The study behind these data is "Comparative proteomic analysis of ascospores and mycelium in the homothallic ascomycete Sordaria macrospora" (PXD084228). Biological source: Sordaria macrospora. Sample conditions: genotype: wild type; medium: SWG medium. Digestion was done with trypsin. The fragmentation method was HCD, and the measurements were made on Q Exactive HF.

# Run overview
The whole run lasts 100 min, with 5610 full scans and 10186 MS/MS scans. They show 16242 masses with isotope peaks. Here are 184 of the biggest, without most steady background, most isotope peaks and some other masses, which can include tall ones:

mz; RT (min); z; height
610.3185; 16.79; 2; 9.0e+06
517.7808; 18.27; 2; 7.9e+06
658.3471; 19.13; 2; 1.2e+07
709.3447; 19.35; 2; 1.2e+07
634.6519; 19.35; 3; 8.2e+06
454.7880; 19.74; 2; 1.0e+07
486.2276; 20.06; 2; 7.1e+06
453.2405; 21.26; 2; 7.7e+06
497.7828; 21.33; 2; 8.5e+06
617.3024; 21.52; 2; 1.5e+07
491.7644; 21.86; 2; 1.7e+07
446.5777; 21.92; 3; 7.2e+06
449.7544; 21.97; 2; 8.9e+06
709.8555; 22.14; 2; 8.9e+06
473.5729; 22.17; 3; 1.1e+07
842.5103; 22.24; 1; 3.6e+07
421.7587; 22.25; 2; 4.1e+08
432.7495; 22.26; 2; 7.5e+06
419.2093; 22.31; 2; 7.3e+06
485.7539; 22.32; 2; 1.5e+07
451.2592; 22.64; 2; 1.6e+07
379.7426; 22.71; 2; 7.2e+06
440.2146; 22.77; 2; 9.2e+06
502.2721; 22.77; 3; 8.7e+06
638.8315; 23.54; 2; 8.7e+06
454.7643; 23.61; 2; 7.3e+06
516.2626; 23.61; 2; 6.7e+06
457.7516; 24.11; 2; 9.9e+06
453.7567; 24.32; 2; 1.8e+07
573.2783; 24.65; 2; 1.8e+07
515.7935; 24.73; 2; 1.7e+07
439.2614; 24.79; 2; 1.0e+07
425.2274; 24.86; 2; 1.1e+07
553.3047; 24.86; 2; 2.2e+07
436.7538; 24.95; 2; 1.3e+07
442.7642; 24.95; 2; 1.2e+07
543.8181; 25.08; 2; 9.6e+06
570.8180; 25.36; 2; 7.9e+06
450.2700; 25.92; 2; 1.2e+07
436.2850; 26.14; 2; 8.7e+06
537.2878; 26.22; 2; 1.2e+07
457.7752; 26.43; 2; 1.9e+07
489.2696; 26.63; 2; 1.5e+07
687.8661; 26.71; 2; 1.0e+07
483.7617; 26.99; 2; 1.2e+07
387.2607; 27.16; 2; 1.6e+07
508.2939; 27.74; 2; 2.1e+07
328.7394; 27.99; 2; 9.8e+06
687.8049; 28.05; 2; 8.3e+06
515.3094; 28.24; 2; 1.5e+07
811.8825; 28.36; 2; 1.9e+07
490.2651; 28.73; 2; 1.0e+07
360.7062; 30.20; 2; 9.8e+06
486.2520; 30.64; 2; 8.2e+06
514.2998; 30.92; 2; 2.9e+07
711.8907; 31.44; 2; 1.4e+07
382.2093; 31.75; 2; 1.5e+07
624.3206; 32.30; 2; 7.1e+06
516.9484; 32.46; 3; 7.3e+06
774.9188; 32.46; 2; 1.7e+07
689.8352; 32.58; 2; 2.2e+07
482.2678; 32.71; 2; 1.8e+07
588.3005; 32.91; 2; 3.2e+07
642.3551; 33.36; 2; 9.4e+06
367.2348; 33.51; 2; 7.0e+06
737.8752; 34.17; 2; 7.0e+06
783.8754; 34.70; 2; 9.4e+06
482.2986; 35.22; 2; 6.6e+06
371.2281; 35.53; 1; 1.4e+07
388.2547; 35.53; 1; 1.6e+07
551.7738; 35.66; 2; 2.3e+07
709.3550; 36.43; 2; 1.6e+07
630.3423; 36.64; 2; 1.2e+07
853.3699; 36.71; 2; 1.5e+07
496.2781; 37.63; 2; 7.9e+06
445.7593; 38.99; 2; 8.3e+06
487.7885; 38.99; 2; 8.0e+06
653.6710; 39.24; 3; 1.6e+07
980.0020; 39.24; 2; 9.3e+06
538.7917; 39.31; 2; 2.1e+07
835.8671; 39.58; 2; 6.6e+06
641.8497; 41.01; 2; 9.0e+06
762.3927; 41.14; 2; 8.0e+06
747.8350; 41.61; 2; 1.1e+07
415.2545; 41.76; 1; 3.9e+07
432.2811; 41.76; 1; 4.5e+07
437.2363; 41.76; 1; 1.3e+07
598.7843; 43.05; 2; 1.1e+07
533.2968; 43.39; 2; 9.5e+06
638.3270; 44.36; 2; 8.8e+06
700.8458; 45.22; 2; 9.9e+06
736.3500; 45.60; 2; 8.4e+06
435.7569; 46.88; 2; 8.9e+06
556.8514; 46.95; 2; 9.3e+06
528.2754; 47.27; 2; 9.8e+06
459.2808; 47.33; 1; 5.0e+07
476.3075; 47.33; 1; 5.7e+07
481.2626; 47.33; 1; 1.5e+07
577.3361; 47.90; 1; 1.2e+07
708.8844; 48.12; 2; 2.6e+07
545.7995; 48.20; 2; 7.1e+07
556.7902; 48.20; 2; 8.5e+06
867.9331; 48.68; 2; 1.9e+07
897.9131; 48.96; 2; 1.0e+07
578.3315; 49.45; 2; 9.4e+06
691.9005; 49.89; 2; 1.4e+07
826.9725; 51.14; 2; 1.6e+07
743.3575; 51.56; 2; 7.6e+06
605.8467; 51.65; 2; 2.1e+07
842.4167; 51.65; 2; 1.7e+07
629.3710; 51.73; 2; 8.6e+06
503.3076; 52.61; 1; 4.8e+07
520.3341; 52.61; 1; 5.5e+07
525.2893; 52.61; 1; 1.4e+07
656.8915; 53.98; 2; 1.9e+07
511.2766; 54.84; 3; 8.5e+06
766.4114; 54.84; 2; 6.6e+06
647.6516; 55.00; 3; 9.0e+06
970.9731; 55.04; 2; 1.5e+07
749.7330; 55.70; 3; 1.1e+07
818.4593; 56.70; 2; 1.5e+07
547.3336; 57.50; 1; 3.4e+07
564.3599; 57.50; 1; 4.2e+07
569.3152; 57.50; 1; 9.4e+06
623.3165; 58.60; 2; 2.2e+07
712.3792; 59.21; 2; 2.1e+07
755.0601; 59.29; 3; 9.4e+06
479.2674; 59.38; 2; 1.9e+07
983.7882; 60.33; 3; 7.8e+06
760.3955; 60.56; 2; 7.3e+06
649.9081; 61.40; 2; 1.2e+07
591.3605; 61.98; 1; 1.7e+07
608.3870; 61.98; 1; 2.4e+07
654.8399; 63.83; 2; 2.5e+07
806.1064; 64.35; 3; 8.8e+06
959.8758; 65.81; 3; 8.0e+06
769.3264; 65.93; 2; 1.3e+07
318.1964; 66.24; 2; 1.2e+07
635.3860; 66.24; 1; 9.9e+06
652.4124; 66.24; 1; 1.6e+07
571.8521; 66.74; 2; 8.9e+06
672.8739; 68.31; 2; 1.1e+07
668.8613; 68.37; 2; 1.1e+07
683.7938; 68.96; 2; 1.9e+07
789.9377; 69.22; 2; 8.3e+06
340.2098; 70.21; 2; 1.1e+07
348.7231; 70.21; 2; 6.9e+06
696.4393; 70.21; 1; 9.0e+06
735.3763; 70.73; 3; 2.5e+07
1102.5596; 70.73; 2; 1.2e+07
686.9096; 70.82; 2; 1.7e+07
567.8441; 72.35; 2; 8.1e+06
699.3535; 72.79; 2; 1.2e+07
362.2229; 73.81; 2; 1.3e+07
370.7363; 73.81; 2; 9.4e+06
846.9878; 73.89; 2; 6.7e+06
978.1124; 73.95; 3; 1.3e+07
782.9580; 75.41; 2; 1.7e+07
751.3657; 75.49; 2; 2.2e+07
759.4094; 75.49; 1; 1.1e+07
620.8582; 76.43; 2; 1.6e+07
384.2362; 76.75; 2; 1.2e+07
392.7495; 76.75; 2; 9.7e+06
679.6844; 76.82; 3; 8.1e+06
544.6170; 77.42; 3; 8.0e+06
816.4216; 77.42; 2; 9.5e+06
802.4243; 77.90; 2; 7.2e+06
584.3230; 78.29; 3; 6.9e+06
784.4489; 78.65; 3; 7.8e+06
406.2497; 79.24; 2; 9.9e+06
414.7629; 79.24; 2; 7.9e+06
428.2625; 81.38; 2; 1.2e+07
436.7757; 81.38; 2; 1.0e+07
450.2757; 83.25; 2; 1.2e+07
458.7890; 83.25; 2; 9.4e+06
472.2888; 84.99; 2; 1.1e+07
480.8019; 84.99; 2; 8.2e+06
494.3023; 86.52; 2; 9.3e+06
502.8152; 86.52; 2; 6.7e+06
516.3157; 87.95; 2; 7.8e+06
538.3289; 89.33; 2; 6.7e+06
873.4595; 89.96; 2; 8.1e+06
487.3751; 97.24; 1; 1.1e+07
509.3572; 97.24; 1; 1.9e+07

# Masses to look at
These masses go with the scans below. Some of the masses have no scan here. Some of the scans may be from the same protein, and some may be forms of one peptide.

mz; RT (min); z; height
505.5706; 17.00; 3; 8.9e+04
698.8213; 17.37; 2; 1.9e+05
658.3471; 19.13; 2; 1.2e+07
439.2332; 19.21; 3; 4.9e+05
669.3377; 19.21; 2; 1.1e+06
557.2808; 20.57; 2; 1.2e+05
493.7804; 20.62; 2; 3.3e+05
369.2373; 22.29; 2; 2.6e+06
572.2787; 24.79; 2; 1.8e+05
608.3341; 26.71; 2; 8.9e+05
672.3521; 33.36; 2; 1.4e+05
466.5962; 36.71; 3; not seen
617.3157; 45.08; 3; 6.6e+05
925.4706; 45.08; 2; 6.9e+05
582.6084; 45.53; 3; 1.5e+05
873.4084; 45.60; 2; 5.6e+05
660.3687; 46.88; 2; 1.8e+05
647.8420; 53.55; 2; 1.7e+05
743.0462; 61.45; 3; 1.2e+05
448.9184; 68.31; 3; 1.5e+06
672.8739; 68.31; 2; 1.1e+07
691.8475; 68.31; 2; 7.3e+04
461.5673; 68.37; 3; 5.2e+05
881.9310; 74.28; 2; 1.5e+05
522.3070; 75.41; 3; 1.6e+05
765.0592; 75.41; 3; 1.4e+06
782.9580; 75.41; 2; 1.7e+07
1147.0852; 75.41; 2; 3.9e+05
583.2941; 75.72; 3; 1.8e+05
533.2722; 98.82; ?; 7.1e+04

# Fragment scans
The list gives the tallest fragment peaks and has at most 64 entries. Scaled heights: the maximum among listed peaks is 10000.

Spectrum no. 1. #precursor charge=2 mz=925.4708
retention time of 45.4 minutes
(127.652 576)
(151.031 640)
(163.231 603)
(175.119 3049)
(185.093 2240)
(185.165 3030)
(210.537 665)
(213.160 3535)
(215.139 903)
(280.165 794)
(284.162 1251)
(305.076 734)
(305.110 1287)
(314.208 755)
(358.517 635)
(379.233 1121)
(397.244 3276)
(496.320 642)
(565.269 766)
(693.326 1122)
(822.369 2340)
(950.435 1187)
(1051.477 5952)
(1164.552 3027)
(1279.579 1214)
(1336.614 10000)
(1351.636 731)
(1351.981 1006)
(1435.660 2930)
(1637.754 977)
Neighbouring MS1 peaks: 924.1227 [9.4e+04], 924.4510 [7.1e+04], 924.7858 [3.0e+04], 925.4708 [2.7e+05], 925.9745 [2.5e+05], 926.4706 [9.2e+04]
Explained peaks: y1 = 175.119 | a2 = 185.165 | b2 = 213.160 | internal LT = 215.139 | b3 = 314.208 | b4-H2O = 397.244 | b5-H2O = 496.320 | y4 = 565.269 | y5 = 693.326 | y6 = 822.369 | y7 = 950.435 | y8 = 1051.477 | y9 = 1164.552 | y10 = 1279.579 | y11 = 1336.614 | y12 = 1435.660 | y14 = 1637.754
Putative peptide: VLTTVGDITQEQFQDR
Assignment confidence: 99%
Other possibilities: -
From: Glucosamine 6-phosphate N-acetyltransferase (SMACR_06815, A0A8S8ZI87)

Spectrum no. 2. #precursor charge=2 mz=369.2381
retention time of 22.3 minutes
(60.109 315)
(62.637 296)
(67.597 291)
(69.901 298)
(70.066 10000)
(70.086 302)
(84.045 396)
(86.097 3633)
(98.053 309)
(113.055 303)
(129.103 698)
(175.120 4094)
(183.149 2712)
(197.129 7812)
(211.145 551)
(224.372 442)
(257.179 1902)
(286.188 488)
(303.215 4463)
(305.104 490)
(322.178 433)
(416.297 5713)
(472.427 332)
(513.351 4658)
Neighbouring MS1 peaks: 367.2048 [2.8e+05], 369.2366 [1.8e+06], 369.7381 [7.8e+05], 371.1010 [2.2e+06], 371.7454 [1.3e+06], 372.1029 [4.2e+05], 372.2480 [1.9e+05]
Explained peaks: nothing assigned
Putative peptide: not identified

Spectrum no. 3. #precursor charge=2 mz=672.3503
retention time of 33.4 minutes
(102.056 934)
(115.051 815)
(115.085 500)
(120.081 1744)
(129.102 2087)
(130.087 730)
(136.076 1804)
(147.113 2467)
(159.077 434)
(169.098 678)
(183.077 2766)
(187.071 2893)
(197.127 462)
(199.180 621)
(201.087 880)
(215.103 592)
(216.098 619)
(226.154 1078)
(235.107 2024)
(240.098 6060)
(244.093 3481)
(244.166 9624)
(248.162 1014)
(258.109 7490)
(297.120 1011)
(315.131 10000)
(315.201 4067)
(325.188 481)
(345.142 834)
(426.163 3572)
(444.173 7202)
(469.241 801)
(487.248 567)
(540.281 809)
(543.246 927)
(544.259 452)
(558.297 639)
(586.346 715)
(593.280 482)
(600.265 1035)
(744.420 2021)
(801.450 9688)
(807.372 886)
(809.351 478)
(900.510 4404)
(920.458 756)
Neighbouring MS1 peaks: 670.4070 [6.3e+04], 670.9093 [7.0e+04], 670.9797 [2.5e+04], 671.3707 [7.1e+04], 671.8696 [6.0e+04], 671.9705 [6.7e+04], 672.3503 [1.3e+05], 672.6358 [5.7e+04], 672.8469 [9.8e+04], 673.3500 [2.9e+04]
Explained peaks: immonium E = 102.056 | internal GG = 115.051 | y1-H2O = 129.102 | y1-NH3 = 130.087 | y1 = 147.113 | internal TG = 159.077 | internal AP = 169.098 | b2-H2O = 183.077 | internal GE = 187.071 | b2 = 201.087 | internal TGG = 216.098 | y2-H2O = 226.154 | b3-H2O = 240.098 | internal GGE = 244.093 | y2 = 244.166 | b3 = 258.109 | b4-H2O = 297.120 | b4 = 315.131 | y3 = 315.201 | internal TGGE = 345.142 | b5-H2O = 426.163 | b5 = 444.173 | b6 = 543.246 | y6 = 586.346 | b7 = 600.265 | y8 = 744.420 | y9 = 801.450 | y10 = 900.510
Putative peptide: [Formyl]-ATGGEVGASSALAPK
Assignment confidence: 90%
Other possibilities: -
From: 60S ribosomal protein L12 (SMACR_04007, A0A8S8ZKE5)

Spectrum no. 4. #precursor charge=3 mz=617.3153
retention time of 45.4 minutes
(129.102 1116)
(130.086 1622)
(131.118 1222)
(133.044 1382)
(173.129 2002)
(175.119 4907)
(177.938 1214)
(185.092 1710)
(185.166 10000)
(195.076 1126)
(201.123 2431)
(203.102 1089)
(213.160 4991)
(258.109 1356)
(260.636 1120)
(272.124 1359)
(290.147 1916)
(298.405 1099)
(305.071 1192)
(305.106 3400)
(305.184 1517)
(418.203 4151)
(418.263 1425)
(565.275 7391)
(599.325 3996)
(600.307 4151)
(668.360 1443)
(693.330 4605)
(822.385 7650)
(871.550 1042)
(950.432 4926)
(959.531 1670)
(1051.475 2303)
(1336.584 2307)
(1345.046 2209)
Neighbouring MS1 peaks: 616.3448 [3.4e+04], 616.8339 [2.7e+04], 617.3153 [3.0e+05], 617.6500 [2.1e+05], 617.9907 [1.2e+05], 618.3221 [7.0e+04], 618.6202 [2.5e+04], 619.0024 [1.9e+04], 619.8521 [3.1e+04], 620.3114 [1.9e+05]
Same neutral mass as scan 1, in a different charge state and at about the same time. The peaks in common include scan 1's b2, y1, y4, y5, y6, y7 and y8.
Explained peaks: internal TV-CO = 173.129 | y1 = 175.119 | internal TT-H2O = 185.092 | a2 = 185.166 | internal TV = 201.123 | internal TT = 203.102 | b2 = 213.160 | internal QE = 258.109 | internal VGD = 272.124 | y2 = 290.147 | y3 = 418.203 | y4 = 565.275 | b7-H2O = 668.360 | y5 = 693.330 | y6 = 822.385 | y7 = 950.432 | y8 = 1051.475
Putative peptide: VLTTVGDITQEQFQDR
Assignment confidence: 99%
Other possibilities: -
From: Glucosamine 6-phosphate N-acetyltransferase (SMACR_06815, A0A8S8ZI87)

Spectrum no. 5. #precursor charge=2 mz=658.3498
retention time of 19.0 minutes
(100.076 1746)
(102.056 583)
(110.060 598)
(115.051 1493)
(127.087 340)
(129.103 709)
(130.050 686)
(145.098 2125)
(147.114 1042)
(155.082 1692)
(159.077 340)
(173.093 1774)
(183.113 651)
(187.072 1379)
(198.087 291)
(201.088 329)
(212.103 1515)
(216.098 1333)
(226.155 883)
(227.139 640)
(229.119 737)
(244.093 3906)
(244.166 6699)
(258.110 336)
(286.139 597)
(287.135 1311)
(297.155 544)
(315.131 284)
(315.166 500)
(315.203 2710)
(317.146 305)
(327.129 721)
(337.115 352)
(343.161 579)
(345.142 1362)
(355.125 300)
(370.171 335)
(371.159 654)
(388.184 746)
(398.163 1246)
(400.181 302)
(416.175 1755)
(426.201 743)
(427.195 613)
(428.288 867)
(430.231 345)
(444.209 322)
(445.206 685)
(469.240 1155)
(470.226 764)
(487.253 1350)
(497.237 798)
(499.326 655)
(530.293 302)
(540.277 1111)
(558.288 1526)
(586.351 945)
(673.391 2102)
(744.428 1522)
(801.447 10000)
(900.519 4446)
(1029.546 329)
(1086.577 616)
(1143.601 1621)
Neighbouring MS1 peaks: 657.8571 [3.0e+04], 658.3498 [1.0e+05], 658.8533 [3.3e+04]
Against scan 3, this peptide measures about 28.00 Da lighter. Recurring here: that scan's y1, y2, y3, y6, y8, y9 and y10. Shifted by that mass: scan 3's b4 to 287.135, b5 to 416.175.
Explained peaks: immonium E = 102.056 | internal GG = 115.051 | y1-H2O = 129.103 | a2 = 145.098 | y1 = 147.114 | b2-H2O = 155.082 | internal TG = 159.077 | b2 = 173.093 | internal GE = 187.072 | internal TGG-H2O = 198.087 | b3-H2O = 212.103 | internal TGG = 216.098 | y2-H2O = 226.155 | y2-NH3 = 227.139 | internal EV = 229.119 | internal GGE = 244.093 | y2 = 244.166 | internal GEV = 286.139 | b4 = 287.135 | internal VGAS = 315.166 | y3 = 315.203 | internal ASSA = 317.146 | internal GGEV = 343.161 | internal TGGE = 345.142 | a5 = 388.184 | b5-H2O = 398.163 | b5 = 416.175 | y4 = 428.288 | b6-H2O = 497.237 | y5 = 499.326 | y6 = 586.351 | y7 = 673.391 | y8 = 744.428 | y9 = 801.447 | y10 = 900.519 | y12 = 1086.577 | y13 = 1143.601
Putative peptide: ATGGEVGASSALAPK
Assignment confidence: 99%
Other possibilities: -
From: 60S ribosomal protein L12 (SMACR_04007, A0A8S8ZKE5)

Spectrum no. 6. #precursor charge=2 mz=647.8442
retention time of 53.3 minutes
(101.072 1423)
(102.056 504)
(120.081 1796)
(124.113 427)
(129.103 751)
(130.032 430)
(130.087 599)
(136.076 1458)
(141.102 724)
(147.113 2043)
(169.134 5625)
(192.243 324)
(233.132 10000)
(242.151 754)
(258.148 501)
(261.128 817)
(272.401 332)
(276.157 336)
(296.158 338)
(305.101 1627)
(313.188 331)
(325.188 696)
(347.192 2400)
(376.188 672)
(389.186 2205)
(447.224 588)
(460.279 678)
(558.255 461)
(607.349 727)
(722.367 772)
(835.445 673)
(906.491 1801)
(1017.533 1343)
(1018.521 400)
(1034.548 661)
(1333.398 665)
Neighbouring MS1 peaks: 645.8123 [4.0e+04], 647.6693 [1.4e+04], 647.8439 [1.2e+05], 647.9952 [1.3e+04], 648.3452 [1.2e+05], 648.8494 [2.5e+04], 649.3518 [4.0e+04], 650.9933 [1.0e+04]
Explained peaks: immonium Q = 101.072 | immonium E = 102.056 | immonium F = 120.081 | y1-H2O = 129.103 | y1-NH3 = 130.087 | y1 = 147.113 | a2 = 233.132 | internal IQ = 242.151 | y2-H2O = 258.148 | b2 = 261.128 | y2 = 276.157 | internal IQA = 313.188 | b3-CH4SO = 325.188 | y3 = 347.192 | internal LDF = 376.188 | b3 = 389.186 | internal ALDF = 447.224 | y4 = 460.279 | y5 = 607.349 | y6 = 722.367 | y7 = 835.445 | y8 = 906.491 | y9-NH3 = 1017.533 | y9 = 1034.548
Putative peptide: M[Oxidation]IQALDFIAEK
Assignment confidence: 99%
Other possibilities: -
From: Glucosamine 6-phosphate N-acetyltransferase (SMACR_06815, A0A8S8ZI87)

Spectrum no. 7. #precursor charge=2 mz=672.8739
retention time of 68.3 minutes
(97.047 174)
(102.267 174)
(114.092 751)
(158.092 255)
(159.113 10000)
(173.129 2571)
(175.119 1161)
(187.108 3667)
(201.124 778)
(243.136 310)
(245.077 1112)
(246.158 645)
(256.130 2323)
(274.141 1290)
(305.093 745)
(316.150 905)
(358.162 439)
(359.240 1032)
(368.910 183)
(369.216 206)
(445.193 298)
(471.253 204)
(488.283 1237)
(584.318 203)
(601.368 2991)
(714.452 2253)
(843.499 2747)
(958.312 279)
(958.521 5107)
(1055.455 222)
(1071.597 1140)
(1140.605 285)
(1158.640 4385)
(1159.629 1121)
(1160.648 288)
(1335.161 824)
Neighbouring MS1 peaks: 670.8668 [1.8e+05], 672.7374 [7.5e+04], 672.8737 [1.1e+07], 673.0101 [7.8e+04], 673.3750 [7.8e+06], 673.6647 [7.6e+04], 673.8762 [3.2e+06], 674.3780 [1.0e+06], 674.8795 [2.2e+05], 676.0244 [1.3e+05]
Explained peaks: y1-NH3 = 158.092 | a2 = 159.113 | internal SL-CO = 173.129 | y1 = 175.119 | b2 = 187.108 | internal SL = 201.124 | internal EI = 243.136 | internal DE = 245.077 | y2 = 246.158 | b3-H2O = 256.130 | b3 = 274.141 | internal SLD = 316.150 | internal LDE = 358.162 | y3 = 359.240 | b4-H2O = 369.216 | internal SLDE = 445.193 | y4-NH3 = 471.253 | y4 = 488.283 | y5 = 601.368 | y6 = 714.452 | y7 = 843.499 | y8 = 958.521 | y9 = 1071.597 | y10 = 1158.640
Putative peptide: SVSLDEIIEIAR
Assignment confidence: 99%
Other possibilities: -
From: 60S ribosomal protein L12 (SMACR_04007, A0A8S8ZKE5)

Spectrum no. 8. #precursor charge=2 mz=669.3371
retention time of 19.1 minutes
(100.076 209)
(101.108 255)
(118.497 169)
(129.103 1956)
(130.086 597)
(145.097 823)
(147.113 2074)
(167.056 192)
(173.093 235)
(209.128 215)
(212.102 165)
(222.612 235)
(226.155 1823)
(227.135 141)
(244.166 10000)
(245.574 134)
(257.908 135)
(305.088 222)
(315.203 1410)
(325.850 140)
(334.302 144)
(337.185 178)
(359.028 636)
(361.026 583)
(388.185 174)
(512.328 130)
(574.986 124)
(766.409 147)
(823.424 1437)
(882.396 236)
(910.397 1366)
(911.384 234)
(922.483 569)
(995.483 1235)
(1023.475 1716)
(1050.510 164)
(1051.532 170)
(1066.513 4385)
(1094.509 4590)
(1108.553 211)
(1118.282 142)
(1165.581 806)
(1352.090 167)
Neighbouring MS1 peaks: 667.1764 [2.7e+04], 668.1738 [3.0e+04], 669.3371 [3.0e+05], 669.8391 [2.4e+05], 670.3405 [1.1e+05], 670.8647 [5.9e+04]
Explained peaks: nothing assigned
Putative peptide: no peptide assigned

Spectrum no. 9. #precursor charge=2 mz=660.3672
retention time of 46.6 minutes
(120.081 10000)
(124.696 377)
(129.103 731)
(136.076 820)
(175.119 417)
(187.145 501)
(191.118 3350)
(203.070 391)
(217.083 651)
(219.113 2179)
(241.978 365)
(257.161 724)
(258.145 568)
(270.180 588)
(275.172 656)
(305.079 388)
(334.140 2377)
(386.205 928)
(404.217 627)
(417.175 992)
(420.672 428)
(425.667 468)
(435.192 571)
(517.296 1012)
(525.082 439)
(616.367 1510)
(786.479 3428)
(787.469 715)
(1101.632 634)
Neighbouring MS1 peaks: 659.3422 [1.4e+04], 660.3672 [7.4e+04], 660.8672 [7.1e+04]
Explained peaks: immonium F = 120.081 | y1-H2O = 129.103 | a2 = 191.118 | internal DT = 217.083 | b2 = 219.113 | y2-H2O = 257.161 | y2-NH3 = 258.145 | internal VGI = 270.180 | y2 = 275.172 | b3 = 334.140 | y3-H2O = 386.205 | y3 = 404.217 | b4-H2O = 417.175 | b4 = 435.192 | y4 = 517.296 | y5 = 616.367 | y7 = 786.479 | y10 = 1101.632
Putative peptide: FADTVGIVLEQK
Assignment confidence: 99%
Other possibilities: -
From: 3-hydroxyanthranilate 3,4-dioxygenase (BNA1, A0A8S8ZUR1)

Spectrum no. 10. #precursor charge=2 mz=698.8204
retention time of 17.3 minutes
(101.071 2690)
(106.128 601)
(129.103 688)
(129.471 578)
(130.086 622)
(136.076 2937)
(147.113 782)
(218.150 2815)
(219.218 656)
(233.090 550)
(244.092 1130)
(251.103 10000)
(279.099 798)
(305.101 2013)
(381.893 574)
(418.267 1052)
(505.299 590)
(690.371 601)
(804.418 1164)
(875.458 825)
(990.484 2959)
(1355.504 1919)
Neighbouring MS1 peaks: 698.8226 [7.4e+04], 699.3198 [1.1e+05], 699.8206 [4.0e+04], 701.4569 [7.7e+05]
Explained peaks: immonium Q = 101.071 | y1-H2O = 129.103 | y1-NH3 = 130.086 | immonium Y = 136.076 | y1 = 147.113 | y2 = 218.150 | internal QD = 244.092 | a2 = 251.103 | b2 = 279.099 | y4 = 418.267 | y5 = 505.299 | y7 = 690.371 | y8 = 804.418 | y9 = 875.458 | y10 = 990.484
Putative peptide: DYQDANNASSIAK
Assignment confidence: 99%
Other possibilities: -
From: Synaptobrevin homolog YKT6 (SMACR_01930, A0A8S8ZGL1)

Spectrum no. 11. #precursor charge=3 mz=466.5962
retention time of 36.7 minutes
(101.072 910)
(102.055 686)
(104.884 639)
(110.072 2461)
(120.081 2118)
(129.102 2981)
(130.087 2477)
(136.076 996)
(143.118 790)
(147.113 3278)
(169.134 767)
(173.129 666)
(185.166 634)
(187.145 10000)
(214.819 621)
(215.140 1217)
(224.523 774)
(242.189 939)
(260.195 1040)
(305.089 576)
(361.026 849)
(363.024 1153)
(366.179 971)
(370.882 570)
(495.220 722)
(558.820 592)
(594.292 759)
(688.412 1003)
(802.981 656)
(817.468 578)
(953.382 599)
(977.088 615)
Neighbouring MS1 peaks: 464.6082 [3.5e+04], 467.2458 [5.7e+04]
Explained peaks: immonium E = 102.055 | immonium H = 110.072 | y1-H2O = 129.102 | y1-NH3 = 130.087 | y1 = 147.113 | a2 = 187.145 | b2 = 215.140 | y2-H2O = 242.189 | y2 = 260.195 | internal IDH = 366.179 | internal IDHE = 495.220 | y7 = 817.468
Putative peptide: TLIDHEVTVELK at M+1
Assignment confidence: 90%
Other possibilities: -
From: LSM complex subunit LSm2 (SMACR_12707, A0A8S9A990)

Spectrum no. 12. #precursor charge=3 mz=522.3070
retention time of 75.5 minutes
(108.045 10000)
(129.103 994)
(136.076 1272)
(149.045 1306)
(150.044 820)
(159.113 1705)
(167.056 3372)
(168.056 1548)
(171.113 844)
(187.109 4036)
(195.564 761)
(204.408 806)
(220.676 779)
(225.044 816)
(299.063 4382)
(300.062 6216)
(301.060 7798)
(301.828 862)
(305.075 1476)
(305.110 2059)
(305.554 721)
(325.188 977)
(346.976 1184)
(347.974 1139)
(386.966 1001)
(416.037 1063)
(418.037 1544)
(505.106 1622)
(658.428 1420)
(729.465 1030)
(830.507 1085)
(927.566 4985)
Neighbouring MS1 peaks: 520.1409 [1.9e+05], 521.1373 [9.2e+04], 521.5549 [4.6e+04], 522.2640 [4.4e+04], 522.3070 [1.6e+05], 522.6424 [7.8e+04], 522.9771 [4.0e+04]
Explained peaks: y6 = 658.428 | y7 = 729.465 | y8 = 830.507 | y9 = 927.566
Putative peptide: [Gln->pyro-Glu]-QAAVSVVPTASALVIR
Assignment confidence: 90%
Other possibilities: -
From: 60S ribosomal protein L12 (SMACR_04007, A0A8S8ZKE5)

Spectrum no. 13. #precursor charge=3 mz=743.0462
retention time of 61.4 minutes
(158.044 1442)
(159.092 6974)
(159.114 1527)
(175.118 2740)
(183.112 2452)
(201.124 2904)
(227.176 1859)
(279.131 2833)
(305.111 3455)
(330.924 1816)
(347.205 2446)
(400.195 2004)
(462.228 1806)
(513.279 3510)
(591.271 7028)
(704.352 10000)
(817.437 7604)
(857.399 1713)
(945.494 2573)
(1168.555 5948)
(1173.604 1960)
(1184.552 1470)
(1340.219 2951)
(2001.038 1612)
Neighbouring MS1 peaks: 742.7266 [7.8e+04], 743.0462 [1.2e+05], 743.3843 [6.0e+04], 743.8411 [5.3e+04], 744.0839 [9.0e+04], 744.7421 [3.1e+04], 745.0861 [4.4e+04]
Explained peaks: y1 = 175.118 | internal LL = 227.176 | y3 = 347.205 | b3 = 400.195 | y4 = 462.228 | b4 = 513.279 | y5 = 591.271 | y6 = 704.352 | y7 = 817.437 | y8 = 945.494 | b10 = 1168.555 | y10 = 1173.604
Putative peptide: YVHLPQESVDIQLLEDATR at M+1
Assignment confidence: 80%
Other possibilities: YVHLPQ[Deamidated]ESVDIQLLEDATR [5%]
From: LSM complex subunit LSm2 (SMACR_12707, A0A8S9A990)

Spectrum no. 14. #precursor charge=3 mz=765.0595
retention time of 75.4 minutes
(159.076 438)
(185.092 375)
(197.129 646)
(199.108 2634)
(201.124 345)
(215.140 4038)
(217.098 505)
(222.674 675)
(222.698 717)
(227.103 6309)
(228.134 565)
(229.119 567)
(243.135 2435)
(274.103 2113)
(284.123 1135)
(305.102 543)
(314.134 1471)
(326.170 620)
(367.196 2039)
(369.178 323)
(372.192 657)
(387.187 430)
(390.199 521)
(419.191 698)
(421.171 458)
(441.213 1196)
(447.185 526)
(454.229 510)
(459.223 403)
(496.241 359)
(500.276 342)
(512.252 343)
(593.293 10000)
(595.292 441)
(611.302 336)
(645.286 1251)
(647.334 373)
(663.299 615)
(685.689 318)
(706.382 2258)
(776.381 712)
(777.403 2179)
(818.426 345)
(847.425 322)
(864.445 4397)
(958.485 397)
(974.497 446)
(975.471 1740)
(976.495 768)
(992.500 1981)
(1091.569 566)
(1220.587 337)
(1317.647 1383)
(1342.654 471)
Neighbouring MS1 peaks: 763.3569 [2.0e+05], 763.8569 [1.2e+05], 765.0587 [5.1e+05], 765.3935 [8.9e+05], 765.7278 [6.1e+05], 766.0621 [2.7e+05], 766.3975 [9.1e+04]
Explained peaks: internal SA = 159.076 | internal SP = 185.092 | internal PE-CO = 199.108 | internal LS = 201.124 | a2 = 215.140 | internal PE = 227.103 | internal VQ = 228.134 | internal DL = 229.119 | b2 = 243.135 | internal SAD = 274.103 | internal PEG = 284.123 | internal SPE = 314.134 | internal PEV = 326.170 | y3 = 367.196 | b3-H2O = 372.192 | internal SADL = 387.187 | b3 = 390.199 | internal FSAD = 421.171 | internal PEGY = 447.185 | internal PEVQ = 454.229 | b4-H2O = 459.223 | y4 = 496.241 | y5 = 593.293 | b6-H2O = 645.286 | b6 = 663.299 | y6 = 706.382 | b7 = 776.381 | y7 = 777.403 | y8-NH3 = 847.425 | y8 = 864.445 | b9-H2O = 958.485 | y9-H2O = 974.497 | y9-NH3 = 975.471 | b9 = 976.495 | y9 = 992.500 | y10 = 1091.569 | y12 = 1317.647
Putative peptide: ELFSADLLSPEVQSALPEGYK
Assignment confidence: 99%
Other possibilities: -
From: Glucosamine 6-phosphate N-acetyltransferase (SMACR_06815, A0A8S8ZI87)

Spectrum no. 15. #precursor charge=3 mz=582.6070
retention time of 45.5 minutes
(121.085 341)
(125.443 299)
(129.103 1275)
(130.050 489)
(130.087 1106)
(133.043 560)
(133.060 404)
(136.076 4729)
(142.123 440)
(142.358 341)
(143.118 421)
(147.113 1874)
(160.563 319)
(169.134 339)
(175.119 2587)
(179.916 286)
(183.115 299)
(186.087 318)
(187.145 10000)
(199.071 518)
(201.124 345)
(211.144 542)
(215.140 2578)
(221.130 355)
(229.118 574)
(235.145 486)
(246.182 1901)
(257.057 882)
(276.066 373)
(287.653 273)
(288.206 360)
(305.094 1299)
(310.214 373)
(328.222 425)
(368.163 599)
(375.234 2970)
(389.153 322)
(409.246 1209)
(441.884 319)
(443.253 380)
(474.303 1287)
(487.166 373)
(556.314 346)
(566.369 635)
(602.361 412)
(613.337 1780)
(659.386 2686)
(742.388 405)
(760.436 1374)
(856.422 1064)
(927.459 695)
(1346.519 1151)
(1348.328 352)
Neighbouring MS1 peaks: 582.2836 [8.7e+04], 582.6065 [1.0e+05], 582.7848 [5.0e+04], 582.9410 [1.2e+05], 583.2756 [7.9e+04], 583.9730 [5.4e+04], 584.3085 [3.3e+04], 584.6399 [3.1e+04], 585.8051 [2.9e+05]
Explained peaks: y1-H2O = 129.103 | y1-NH3 = 130.087 | immonium C(cam) = 133.043 | immonium Y = 136.076 | y1 = 147.113 | internal AN = 186.087 | a2 = 187.145 | internal LD-CO = 201.124 | b2 = 215.140 | internal LD = 229.118 | y2 = 246.182 | internal DC[Carbamidomethyl] = 276.066 | b3-H2O = 310.214 | b3 = 328.222 | internal GFY = 368.163 | internal LDC[Carbamidomethyl] = 389.153 | y3 = 409.246 | b4 = 443.253 | y4 = 556.314 | y5 = 613.337 | y7 = 856.422 | y8 = 927.459
Putative peptide: TILDC[Carbamidomethyl]SEANEGFYVK
Assignment confidence: 99%
Other possibilities: -
From: Glucosamine 6-phosphate N-acetyltransferase (SMACR_06815, A0A8S8ZI87)

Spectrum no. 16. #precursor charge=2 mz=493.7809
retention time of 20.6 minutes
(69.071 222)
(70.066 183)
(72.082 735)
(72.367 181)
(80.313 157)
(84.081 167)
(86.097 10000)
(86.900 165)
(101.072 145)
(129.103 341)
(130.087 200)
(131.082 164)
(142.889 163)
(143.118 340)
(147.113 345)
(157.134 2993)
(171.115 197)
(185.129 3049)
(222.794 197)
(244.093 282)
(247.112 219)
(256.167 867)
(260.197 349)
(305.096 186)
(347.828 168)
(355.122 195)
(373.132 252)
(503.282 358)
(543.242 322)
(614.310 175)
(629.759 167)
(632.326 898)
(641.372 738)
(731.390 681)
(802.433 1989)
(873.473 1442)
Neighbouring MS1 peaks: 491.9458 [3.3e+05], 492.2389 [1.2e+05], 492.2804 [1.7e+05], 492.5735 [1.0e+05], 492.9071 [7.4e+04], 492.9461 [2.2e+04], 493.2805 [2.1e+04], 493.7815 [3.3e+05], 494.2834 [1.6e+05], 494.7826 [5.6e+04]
Explained peaks: immonium V = 72.082 | immonium K-NH3 = 84.081 | immonium L/I = 86.097 | y1-H2O = 129.103 | y1-NH3 = 130.087 | internal AV-CO = 143.118 | y1 = 147.113 | a2 = 157.134 | internal AV = 171.115 | b2 = 185.129 | internal EN = 244.093 | b3 = 256.167 | y2 = 260.197 | y4 = 503.282 | y5-H2O = 614.310 | y5 = 632.326 | y6 = 731.390 | y7 = 802.433 | y8 = 873.473
Putative peptide: IAAVENELK
Assignment confidence: 99%
Other possibilities: -
From: Mitochondrial import inner membrane translocase subunit (SMACR_00208, A0A8S9A762)

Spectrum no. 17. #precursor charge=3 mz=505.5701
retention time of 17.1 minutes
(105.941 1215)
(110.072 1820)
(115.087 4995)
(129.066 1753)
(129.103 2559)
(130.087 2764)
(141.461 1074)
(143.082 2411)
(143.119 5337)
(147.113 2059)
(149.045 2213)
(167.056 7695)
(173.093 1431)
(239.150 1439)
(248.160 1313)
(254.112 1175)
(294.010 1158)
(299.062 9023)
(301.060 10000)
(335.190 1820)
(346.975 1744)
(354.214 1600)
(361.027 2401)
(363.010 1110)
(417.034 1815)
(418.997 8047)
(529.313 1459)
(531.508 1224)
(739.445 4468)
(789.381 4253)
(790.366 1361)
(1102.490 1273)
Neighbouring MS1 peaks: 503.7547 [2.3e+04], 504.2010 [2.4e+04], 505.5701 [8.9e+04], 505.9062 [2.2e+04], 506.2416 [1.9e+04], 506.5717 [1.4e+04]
Explained peaks: immonium H = 110.072 | b2 = 129.066 | y1-H2O = 129.103 | y1-NH3 = 130.087 | y1 = 147.113 | y2 = 248.160 | y3 = 335.190 | y6 = 789.381
Putative peptide: AGLEM[Oxidation]AHYYQSTK
Assignment confidence: 90%
Other possibilities: -
From: Glucosamine 6-phosphate N-acetyltransferase (SMACR_06815, A0A8S8ZI87)

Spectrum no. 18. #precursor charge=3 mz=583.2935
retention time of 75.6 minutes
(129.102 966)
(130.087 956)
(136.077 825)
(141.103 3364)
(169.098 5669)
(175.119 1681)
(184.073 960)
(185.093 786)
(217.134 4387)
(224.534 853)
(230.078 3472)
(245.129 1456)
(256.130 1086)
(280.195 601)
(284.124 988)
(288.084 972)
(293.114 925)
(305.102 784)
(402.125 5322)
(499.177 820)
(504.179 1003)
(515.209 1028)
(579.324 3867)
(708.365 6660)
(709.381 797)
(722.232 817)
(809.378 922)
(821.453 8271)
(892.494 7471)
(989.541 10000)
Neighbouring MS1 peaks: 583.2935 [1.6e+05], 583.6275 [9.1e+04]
Explained peaks: immonium Y = 136.077 | internal PA-CO = 141.103 | internal PA = 169.098 | y1 = 175.119 | internal PF-CO = 217.134 | b2 = 230.078 | internal PF = 245.129 | internal DGD = 288.084 | b4 = 402.125 | b5 = 515.209 | y4 = 579.324 | y5 = 708.365 | y6 = 821.453 | y7 = 892.494 | y8 = 989.541
Putative peptide: NDGDIPFPAIEQYLR
Assignment confidence: 99%
Other possibilities: -
From: Synaptobrevin homolog YKT6 (SMACR_01930, A0A8S8ZGL1)

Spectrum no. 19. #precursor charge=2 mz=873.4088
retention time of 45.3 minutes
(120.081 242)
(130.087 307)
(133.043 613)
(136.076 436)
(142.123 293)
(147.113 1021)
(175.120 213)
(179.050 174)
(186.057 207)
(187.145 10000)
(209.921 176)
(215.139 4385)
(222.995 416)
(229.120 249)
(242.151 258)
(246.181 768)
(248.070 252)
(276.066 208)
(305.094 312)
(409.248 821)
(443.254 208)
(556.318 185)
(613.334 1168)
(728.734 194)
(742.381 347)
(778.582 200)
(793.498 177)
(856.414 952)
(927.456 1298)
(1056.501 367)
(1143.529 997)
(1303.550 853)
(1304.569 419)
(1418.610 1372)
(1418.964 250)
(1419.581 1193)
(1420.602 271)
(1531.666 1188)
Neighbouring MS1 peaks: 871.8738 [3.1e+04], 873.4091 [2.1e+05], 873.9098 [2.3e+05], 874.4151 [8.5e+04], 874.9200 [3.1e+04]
The same neutral mass as scan 15, in a different charge state and at about the same time. Recurring here: that scan's b4, y1, y2, y3, y4, y5, y7 and y8.
Explained peaks: immonium F = 120.081 | y1-NH3 = 130.087 | immonium C(cam) = 133.043 | immonium Y = 136.076 | y1 = 147.113 | a2 = 187.145 | b2 = 215.139 | internal LD = 229.120 | y2 = 246.181 | internal C[Carbamidomethyl]S = 248.070 | internal DC[Carbamidomethyl] = 276.066 | y3 = 409.248 | b4 = 443.254 | y4 = 556.318 | y5 = 613.334 | y6 = 742.381 | y7 = 856.414 | y8 = 927.456 | y9 = 1056.501 | y10 = 1143.529 | y11 = 1303.550 | y12 = 1418.610 | y13 = 1531.666
Putative peptide: TILDC[Carbamidomethyl]SEANEGFYVK
Assignment confidence: 99%
Other possibilities: -
From: Glucosamine 6-phosphate N-acetyltransferase (SMACR_06815, A0A8S8ZI87)

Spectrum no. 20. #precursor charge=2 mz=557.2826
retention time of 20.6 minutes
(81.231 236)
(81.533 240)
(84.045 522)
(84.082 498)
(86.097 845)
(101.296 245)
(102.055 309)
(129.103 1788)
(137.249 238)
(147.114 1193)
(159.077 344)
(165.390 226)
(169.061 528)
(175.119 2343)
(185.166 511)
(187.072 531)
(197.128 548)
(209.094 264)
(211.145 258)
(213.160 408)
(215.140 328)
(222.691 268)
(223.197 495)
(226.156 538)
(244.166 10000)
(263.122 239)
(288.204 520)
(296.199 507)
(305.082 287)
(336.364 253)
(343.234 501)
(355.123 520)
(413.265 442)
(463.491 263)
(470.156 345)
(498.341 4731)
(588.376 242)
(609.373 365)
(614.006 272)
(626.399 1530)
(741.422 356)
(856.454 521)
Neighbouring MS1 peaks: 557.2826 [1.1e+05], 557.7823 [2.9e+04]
Explained peaks: immonium E-H2O = 84.045 | immonium L/I = 86.097 | a1 = 102.055 | a2 = 159.077 | b2-H2O = 169.061 | y1 = 175.119 | b2 = 187.072 | y2 = 288.204 | b4-H2O = 355.123 | b5-H2O = 470.156 | y4 = 498.341 | y5-NH3 = 609.373 | y5 = 626.399 | y6 = 741.422 | y7 = 856.454
Putative peptide: EGADDQPILR
Assignment confidence: 99%
Other possibilities: -
From: Cyanovirin-N domain-containing protein (SMACR_00708, A0A8S8ZT63)

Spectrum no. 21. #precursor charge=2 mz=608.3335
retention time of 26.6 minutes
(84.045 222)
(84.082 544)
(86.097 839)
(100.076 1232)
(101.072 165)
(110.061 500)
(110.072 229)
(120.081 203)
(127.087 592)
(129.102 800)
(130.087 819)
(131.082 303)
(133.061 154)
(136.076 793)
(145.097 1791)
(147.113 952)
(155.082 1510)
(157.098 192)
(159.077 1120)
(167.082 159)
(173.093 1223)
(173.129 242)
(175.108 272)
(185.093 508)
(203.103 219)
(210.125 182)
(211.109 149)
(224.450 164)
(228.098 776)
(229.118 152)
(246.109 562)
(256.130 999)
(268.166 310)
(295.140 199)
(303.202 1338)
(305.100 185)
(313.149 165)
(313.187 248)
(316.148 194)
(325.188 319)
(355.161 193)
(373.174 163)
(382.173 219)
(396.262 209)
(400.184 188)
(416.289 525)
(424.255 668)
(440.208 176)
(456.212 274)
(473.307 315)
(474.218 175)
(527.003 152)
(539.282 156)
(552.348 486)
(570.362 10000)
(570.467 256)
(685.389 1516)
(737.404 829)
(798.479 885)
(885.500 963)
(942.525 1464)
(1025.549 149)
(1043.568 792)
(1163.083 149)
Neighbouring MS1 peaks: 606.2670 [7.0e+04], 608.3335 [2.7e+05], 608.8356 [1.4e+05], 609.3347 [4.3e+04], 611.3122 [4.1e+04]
Explained peaks: nothing assigned
Putative peptide: unknown

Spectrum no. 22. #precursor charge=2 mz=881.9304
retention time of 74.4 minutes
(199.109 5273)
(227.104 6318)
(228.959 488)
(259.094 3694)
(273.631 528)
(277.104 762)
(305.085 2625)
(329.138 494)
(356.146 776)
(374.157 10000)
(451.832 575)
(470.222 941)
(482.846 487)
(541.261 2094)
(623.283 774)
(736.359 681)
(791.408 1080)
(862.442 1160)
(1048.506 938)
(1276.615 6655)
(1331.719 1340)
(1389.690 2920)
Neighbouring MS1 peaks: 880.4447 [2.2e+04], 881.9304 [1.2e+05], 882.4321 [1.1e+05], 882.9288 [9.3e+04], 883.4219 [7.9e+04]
Explained peaks: internal PE-CO = 199.109 | internal PE = 227.104 | y2-H2O = 259.094 | y2 = 277.104 | y3-H2O = 356.146 | y3 = 374.157 | b4 = 470.222 | b5 = 541.261 | b7 = 791.408 | b8 = 862.442 | b10 = 1048.506 | b12 = 1276.615 | b13 = 1389.690
Putative peptide: [Formyl]-AIQEAIHAGEIDIPEE
Assignment confidence: 80%
Other possibilities: something else [20%]
From: 60S ribosomal protein L12 (SMACR_04007, A0A8S8ZKE5), if the peptide is right

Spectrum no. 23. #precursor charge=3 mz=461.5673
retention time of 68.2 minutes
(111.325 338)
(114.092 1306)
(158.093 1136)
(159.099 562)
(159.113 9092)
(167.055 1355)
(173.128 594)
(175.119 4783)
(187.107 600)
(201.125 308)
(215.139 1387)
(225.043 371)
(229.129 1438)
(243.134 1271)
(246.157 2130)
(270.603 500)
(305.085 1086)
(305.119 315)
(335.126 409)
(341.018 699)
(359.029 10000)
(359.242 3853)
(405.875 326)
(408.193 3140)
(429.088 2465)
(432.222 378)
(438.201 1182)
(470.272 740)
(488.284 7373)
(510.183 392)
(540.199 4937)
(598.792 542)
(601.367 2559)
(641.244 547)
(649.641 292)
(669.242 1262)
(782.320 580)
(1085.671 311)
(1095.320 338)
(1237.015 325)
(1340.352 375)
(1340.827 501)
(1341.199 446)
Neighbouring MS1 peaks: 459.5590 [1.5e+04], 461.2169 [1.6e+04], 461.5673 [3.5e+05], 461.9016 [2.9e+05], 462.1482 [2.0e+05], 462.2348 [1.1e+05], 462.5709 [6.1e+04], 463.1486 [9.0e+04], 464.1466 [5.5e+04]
Relative to scan 7, this peptide measures about 37.95 Da heavier. Shared peaks include scan 7's b2, y1, y2, y3, y4 and y5.
Explained peaks: y1-NH3 = 158.093 | a2 = 159.113 | internal SL-CO = 173.128 | y1 = 175.119 | b2 = 187.107 | internal SL = 201.125 | internal EI-CO = 215.139 | y2-NH3 = 229.129 | internal EI = 243.134 | y2 = 246.157 | y3 = 359.242 | y4-H2O = 470.272 | y4 = 488.284 | b5 = 540.199 | y10++ = 598.792 | y5 = 601.367 | a6 = 641.244 | b6 = 669.242 | b7 = 782.320
Putative peptide: SVSLDEIIEIAR + a calcium ion in place of two protons (+37.947 Da) (site open)
Assignment confidence: 90%
Other possibilities: -
From: 60S ribosomal protein L12 (SMACR_04007, A0A8S8ZKE5)

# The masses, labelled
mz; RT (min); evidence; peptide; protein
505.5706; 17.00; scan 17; AGLEM[Oxidation]AHYYQSTK; Glucosamine 6-phosphate N-acetyltransferase (A0A8S8ZI87)
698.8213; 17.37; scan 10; DYQDANNASSIAK; Synaptobrevin homolog YKT6 (A0A8S8ZGL1)
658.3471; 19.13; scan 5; ATGGEVGASSALAPK; 60S ribosomal protein L12 (A0A8S8ZKE5)
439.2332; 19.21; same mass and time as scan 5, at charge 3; ATGGEVGASSALAPK; 60S ribosomal protein L12 (A0A8S8ZKE5)
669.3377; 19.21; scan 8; no label; -
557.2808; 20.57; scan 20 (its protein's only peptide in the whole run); EGADDQPILR; Cyanovirin-N domain-containing protein (A0A8S8ZT63) (rests on one peptide)
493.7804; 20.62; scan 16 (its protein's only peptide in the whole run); IAAVENELK; Mitochondrial import inner membrane translocase subunit (A0A8S9A762) (rests on one peptide)
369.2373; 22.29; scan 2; no label; -
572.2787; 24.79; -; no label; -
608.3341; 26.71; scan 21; no label; -
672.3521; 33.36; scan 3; [Formyl]-ATGGEVGASSALAPK; 60S ribosomal protein L12 (A0A8S8ZKE5)
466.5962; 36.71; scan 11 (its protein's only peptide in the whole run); TLIDHEVTVELK at M+1; LSM complex subunit LSm2 (A0A8S9A990) (rests on one peptide)
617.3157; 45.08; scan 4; VLTTVGDITQEQFQDR; Glucosamine 6-phosphate N-acetyltransferase (A0A8S8ZI87)
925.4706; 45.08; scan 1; VLTTVGDITQEQFQDR; Glucosamine 6-phosphate N-acetyltransferase (A0A8S8ZI87)
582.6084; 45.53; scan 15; TILDC[Carbamidomethyl]SEANEGFYVK; Glucosamine 6-phosphate N-acetyltransferase (A0A8S8ZI87)
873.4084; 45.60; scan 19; TILDC[Carbamidomethyl]SEANEGFYVK; Glucosamine 6-phosphate N-acetyltransferase (A0A8S8ZI87)
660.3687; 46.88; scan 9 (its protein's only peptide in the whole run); FADTVGIVLEQK; BNA1 (rests on one peptide)
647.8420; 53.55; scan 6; M[Oxidation]IQALDFIAEK; Glucosamine 6-phosphate N-acetyltransferase (A0A8S8ZI87)
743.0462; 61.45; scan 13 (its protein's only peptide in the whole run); YVHLPQESVDIQLLEDATR at M+1 (uncertain); LSM complex subunit LSm2 (A0A8S9A990) (rests on one peptide)
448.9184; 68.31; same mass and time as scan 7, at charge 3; SVSLDEIIEIAR; 60S ribosomal protein L12 (A0A8S8ZKE5)
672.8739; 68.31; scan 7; SVSLDEIIEIAR; 60S ribosomal protein L12 (A0A8S8ZKE5)
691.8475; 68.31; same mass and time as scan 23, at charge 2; SVSLDEIIEIAR and a calcium ion in place of two protons (+37.947 Da), position not fixed by the fragments; 60S ribosomal protein L12 (A0A8S8ZKE5)
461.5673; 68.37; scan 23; SVSLDEIIEIAR plus a calcium ion in place of two protons (+37.947 Da), site not determined; 60S ribosomal protein L12 (A0A8S8ZKE5)
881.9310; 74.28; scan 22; [Formyl]-AIQEAIHAGEIDIPEE (uncertain); 60S ribosomal protein L12 (A0A8S8ZKE5), if the peptide is right
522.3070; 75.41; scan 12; [Gln->pyro-Glu]-QAAVSVVPTASALVIR; 60S ribosomal protein L12 (A0A8S8ZKE5)
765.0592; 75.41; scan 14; ELFSADLLSPEVQSALPEGYK; Glucosamine 6-phosphate N-acetyltransferase (A0A8S8ZI87)
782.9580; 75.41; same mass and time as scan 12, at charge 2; [Gln->pyro-Glu]-QAAVSVVPTASALVIR; 60S ribosomal protein L12 (A0A8S8ZKE5)
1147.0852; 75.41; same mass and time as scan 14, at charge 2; ELFSADLLSPEVQSALPEGYK; Glucosamine 6-phosphate N-acetyltransferase (A0A8S8ZI87)
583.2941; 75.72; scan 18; NDGDIPFPAIEQYLR; Synaptobrevin homolog YKT6 (A0A8S8ZGL1)
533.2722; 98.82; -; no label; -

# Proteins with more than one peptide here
- Scans 1, 4, 6, 14, 15, 17 and 19: 5 peptides of Glucosamine 6-phosphate N-acetyltransferase (SMACR_06815, A0A8S8ZI87). These scans cover residues 6-26, 45-60, 126-136, 142-156 and 162-174 of its 177 residues.
- Scans 3, 5, 7, 12 and 23: 3 peptides of 60S ribosomal protein L12 (SMACR_04007, A0A8S8ZKE5). These scans cover residues 17-31, 68-83 and 103-114 of its 165 residues. Scan 22 may belong here too.
- Scans 10 and 18: 2 peptides of Synaptobrevin homolog YKT6 (SMACR_01930, A0A8S8ZGL1). These scans cover residues 114-141 of its 198 residues.
- Scans 11 and 13: 2 peptides of LSM complex subunit LSm2 (SMACR_12707, A0A8S9A990). These scans cover residues 9-20 and 69-87 of its 100 residues.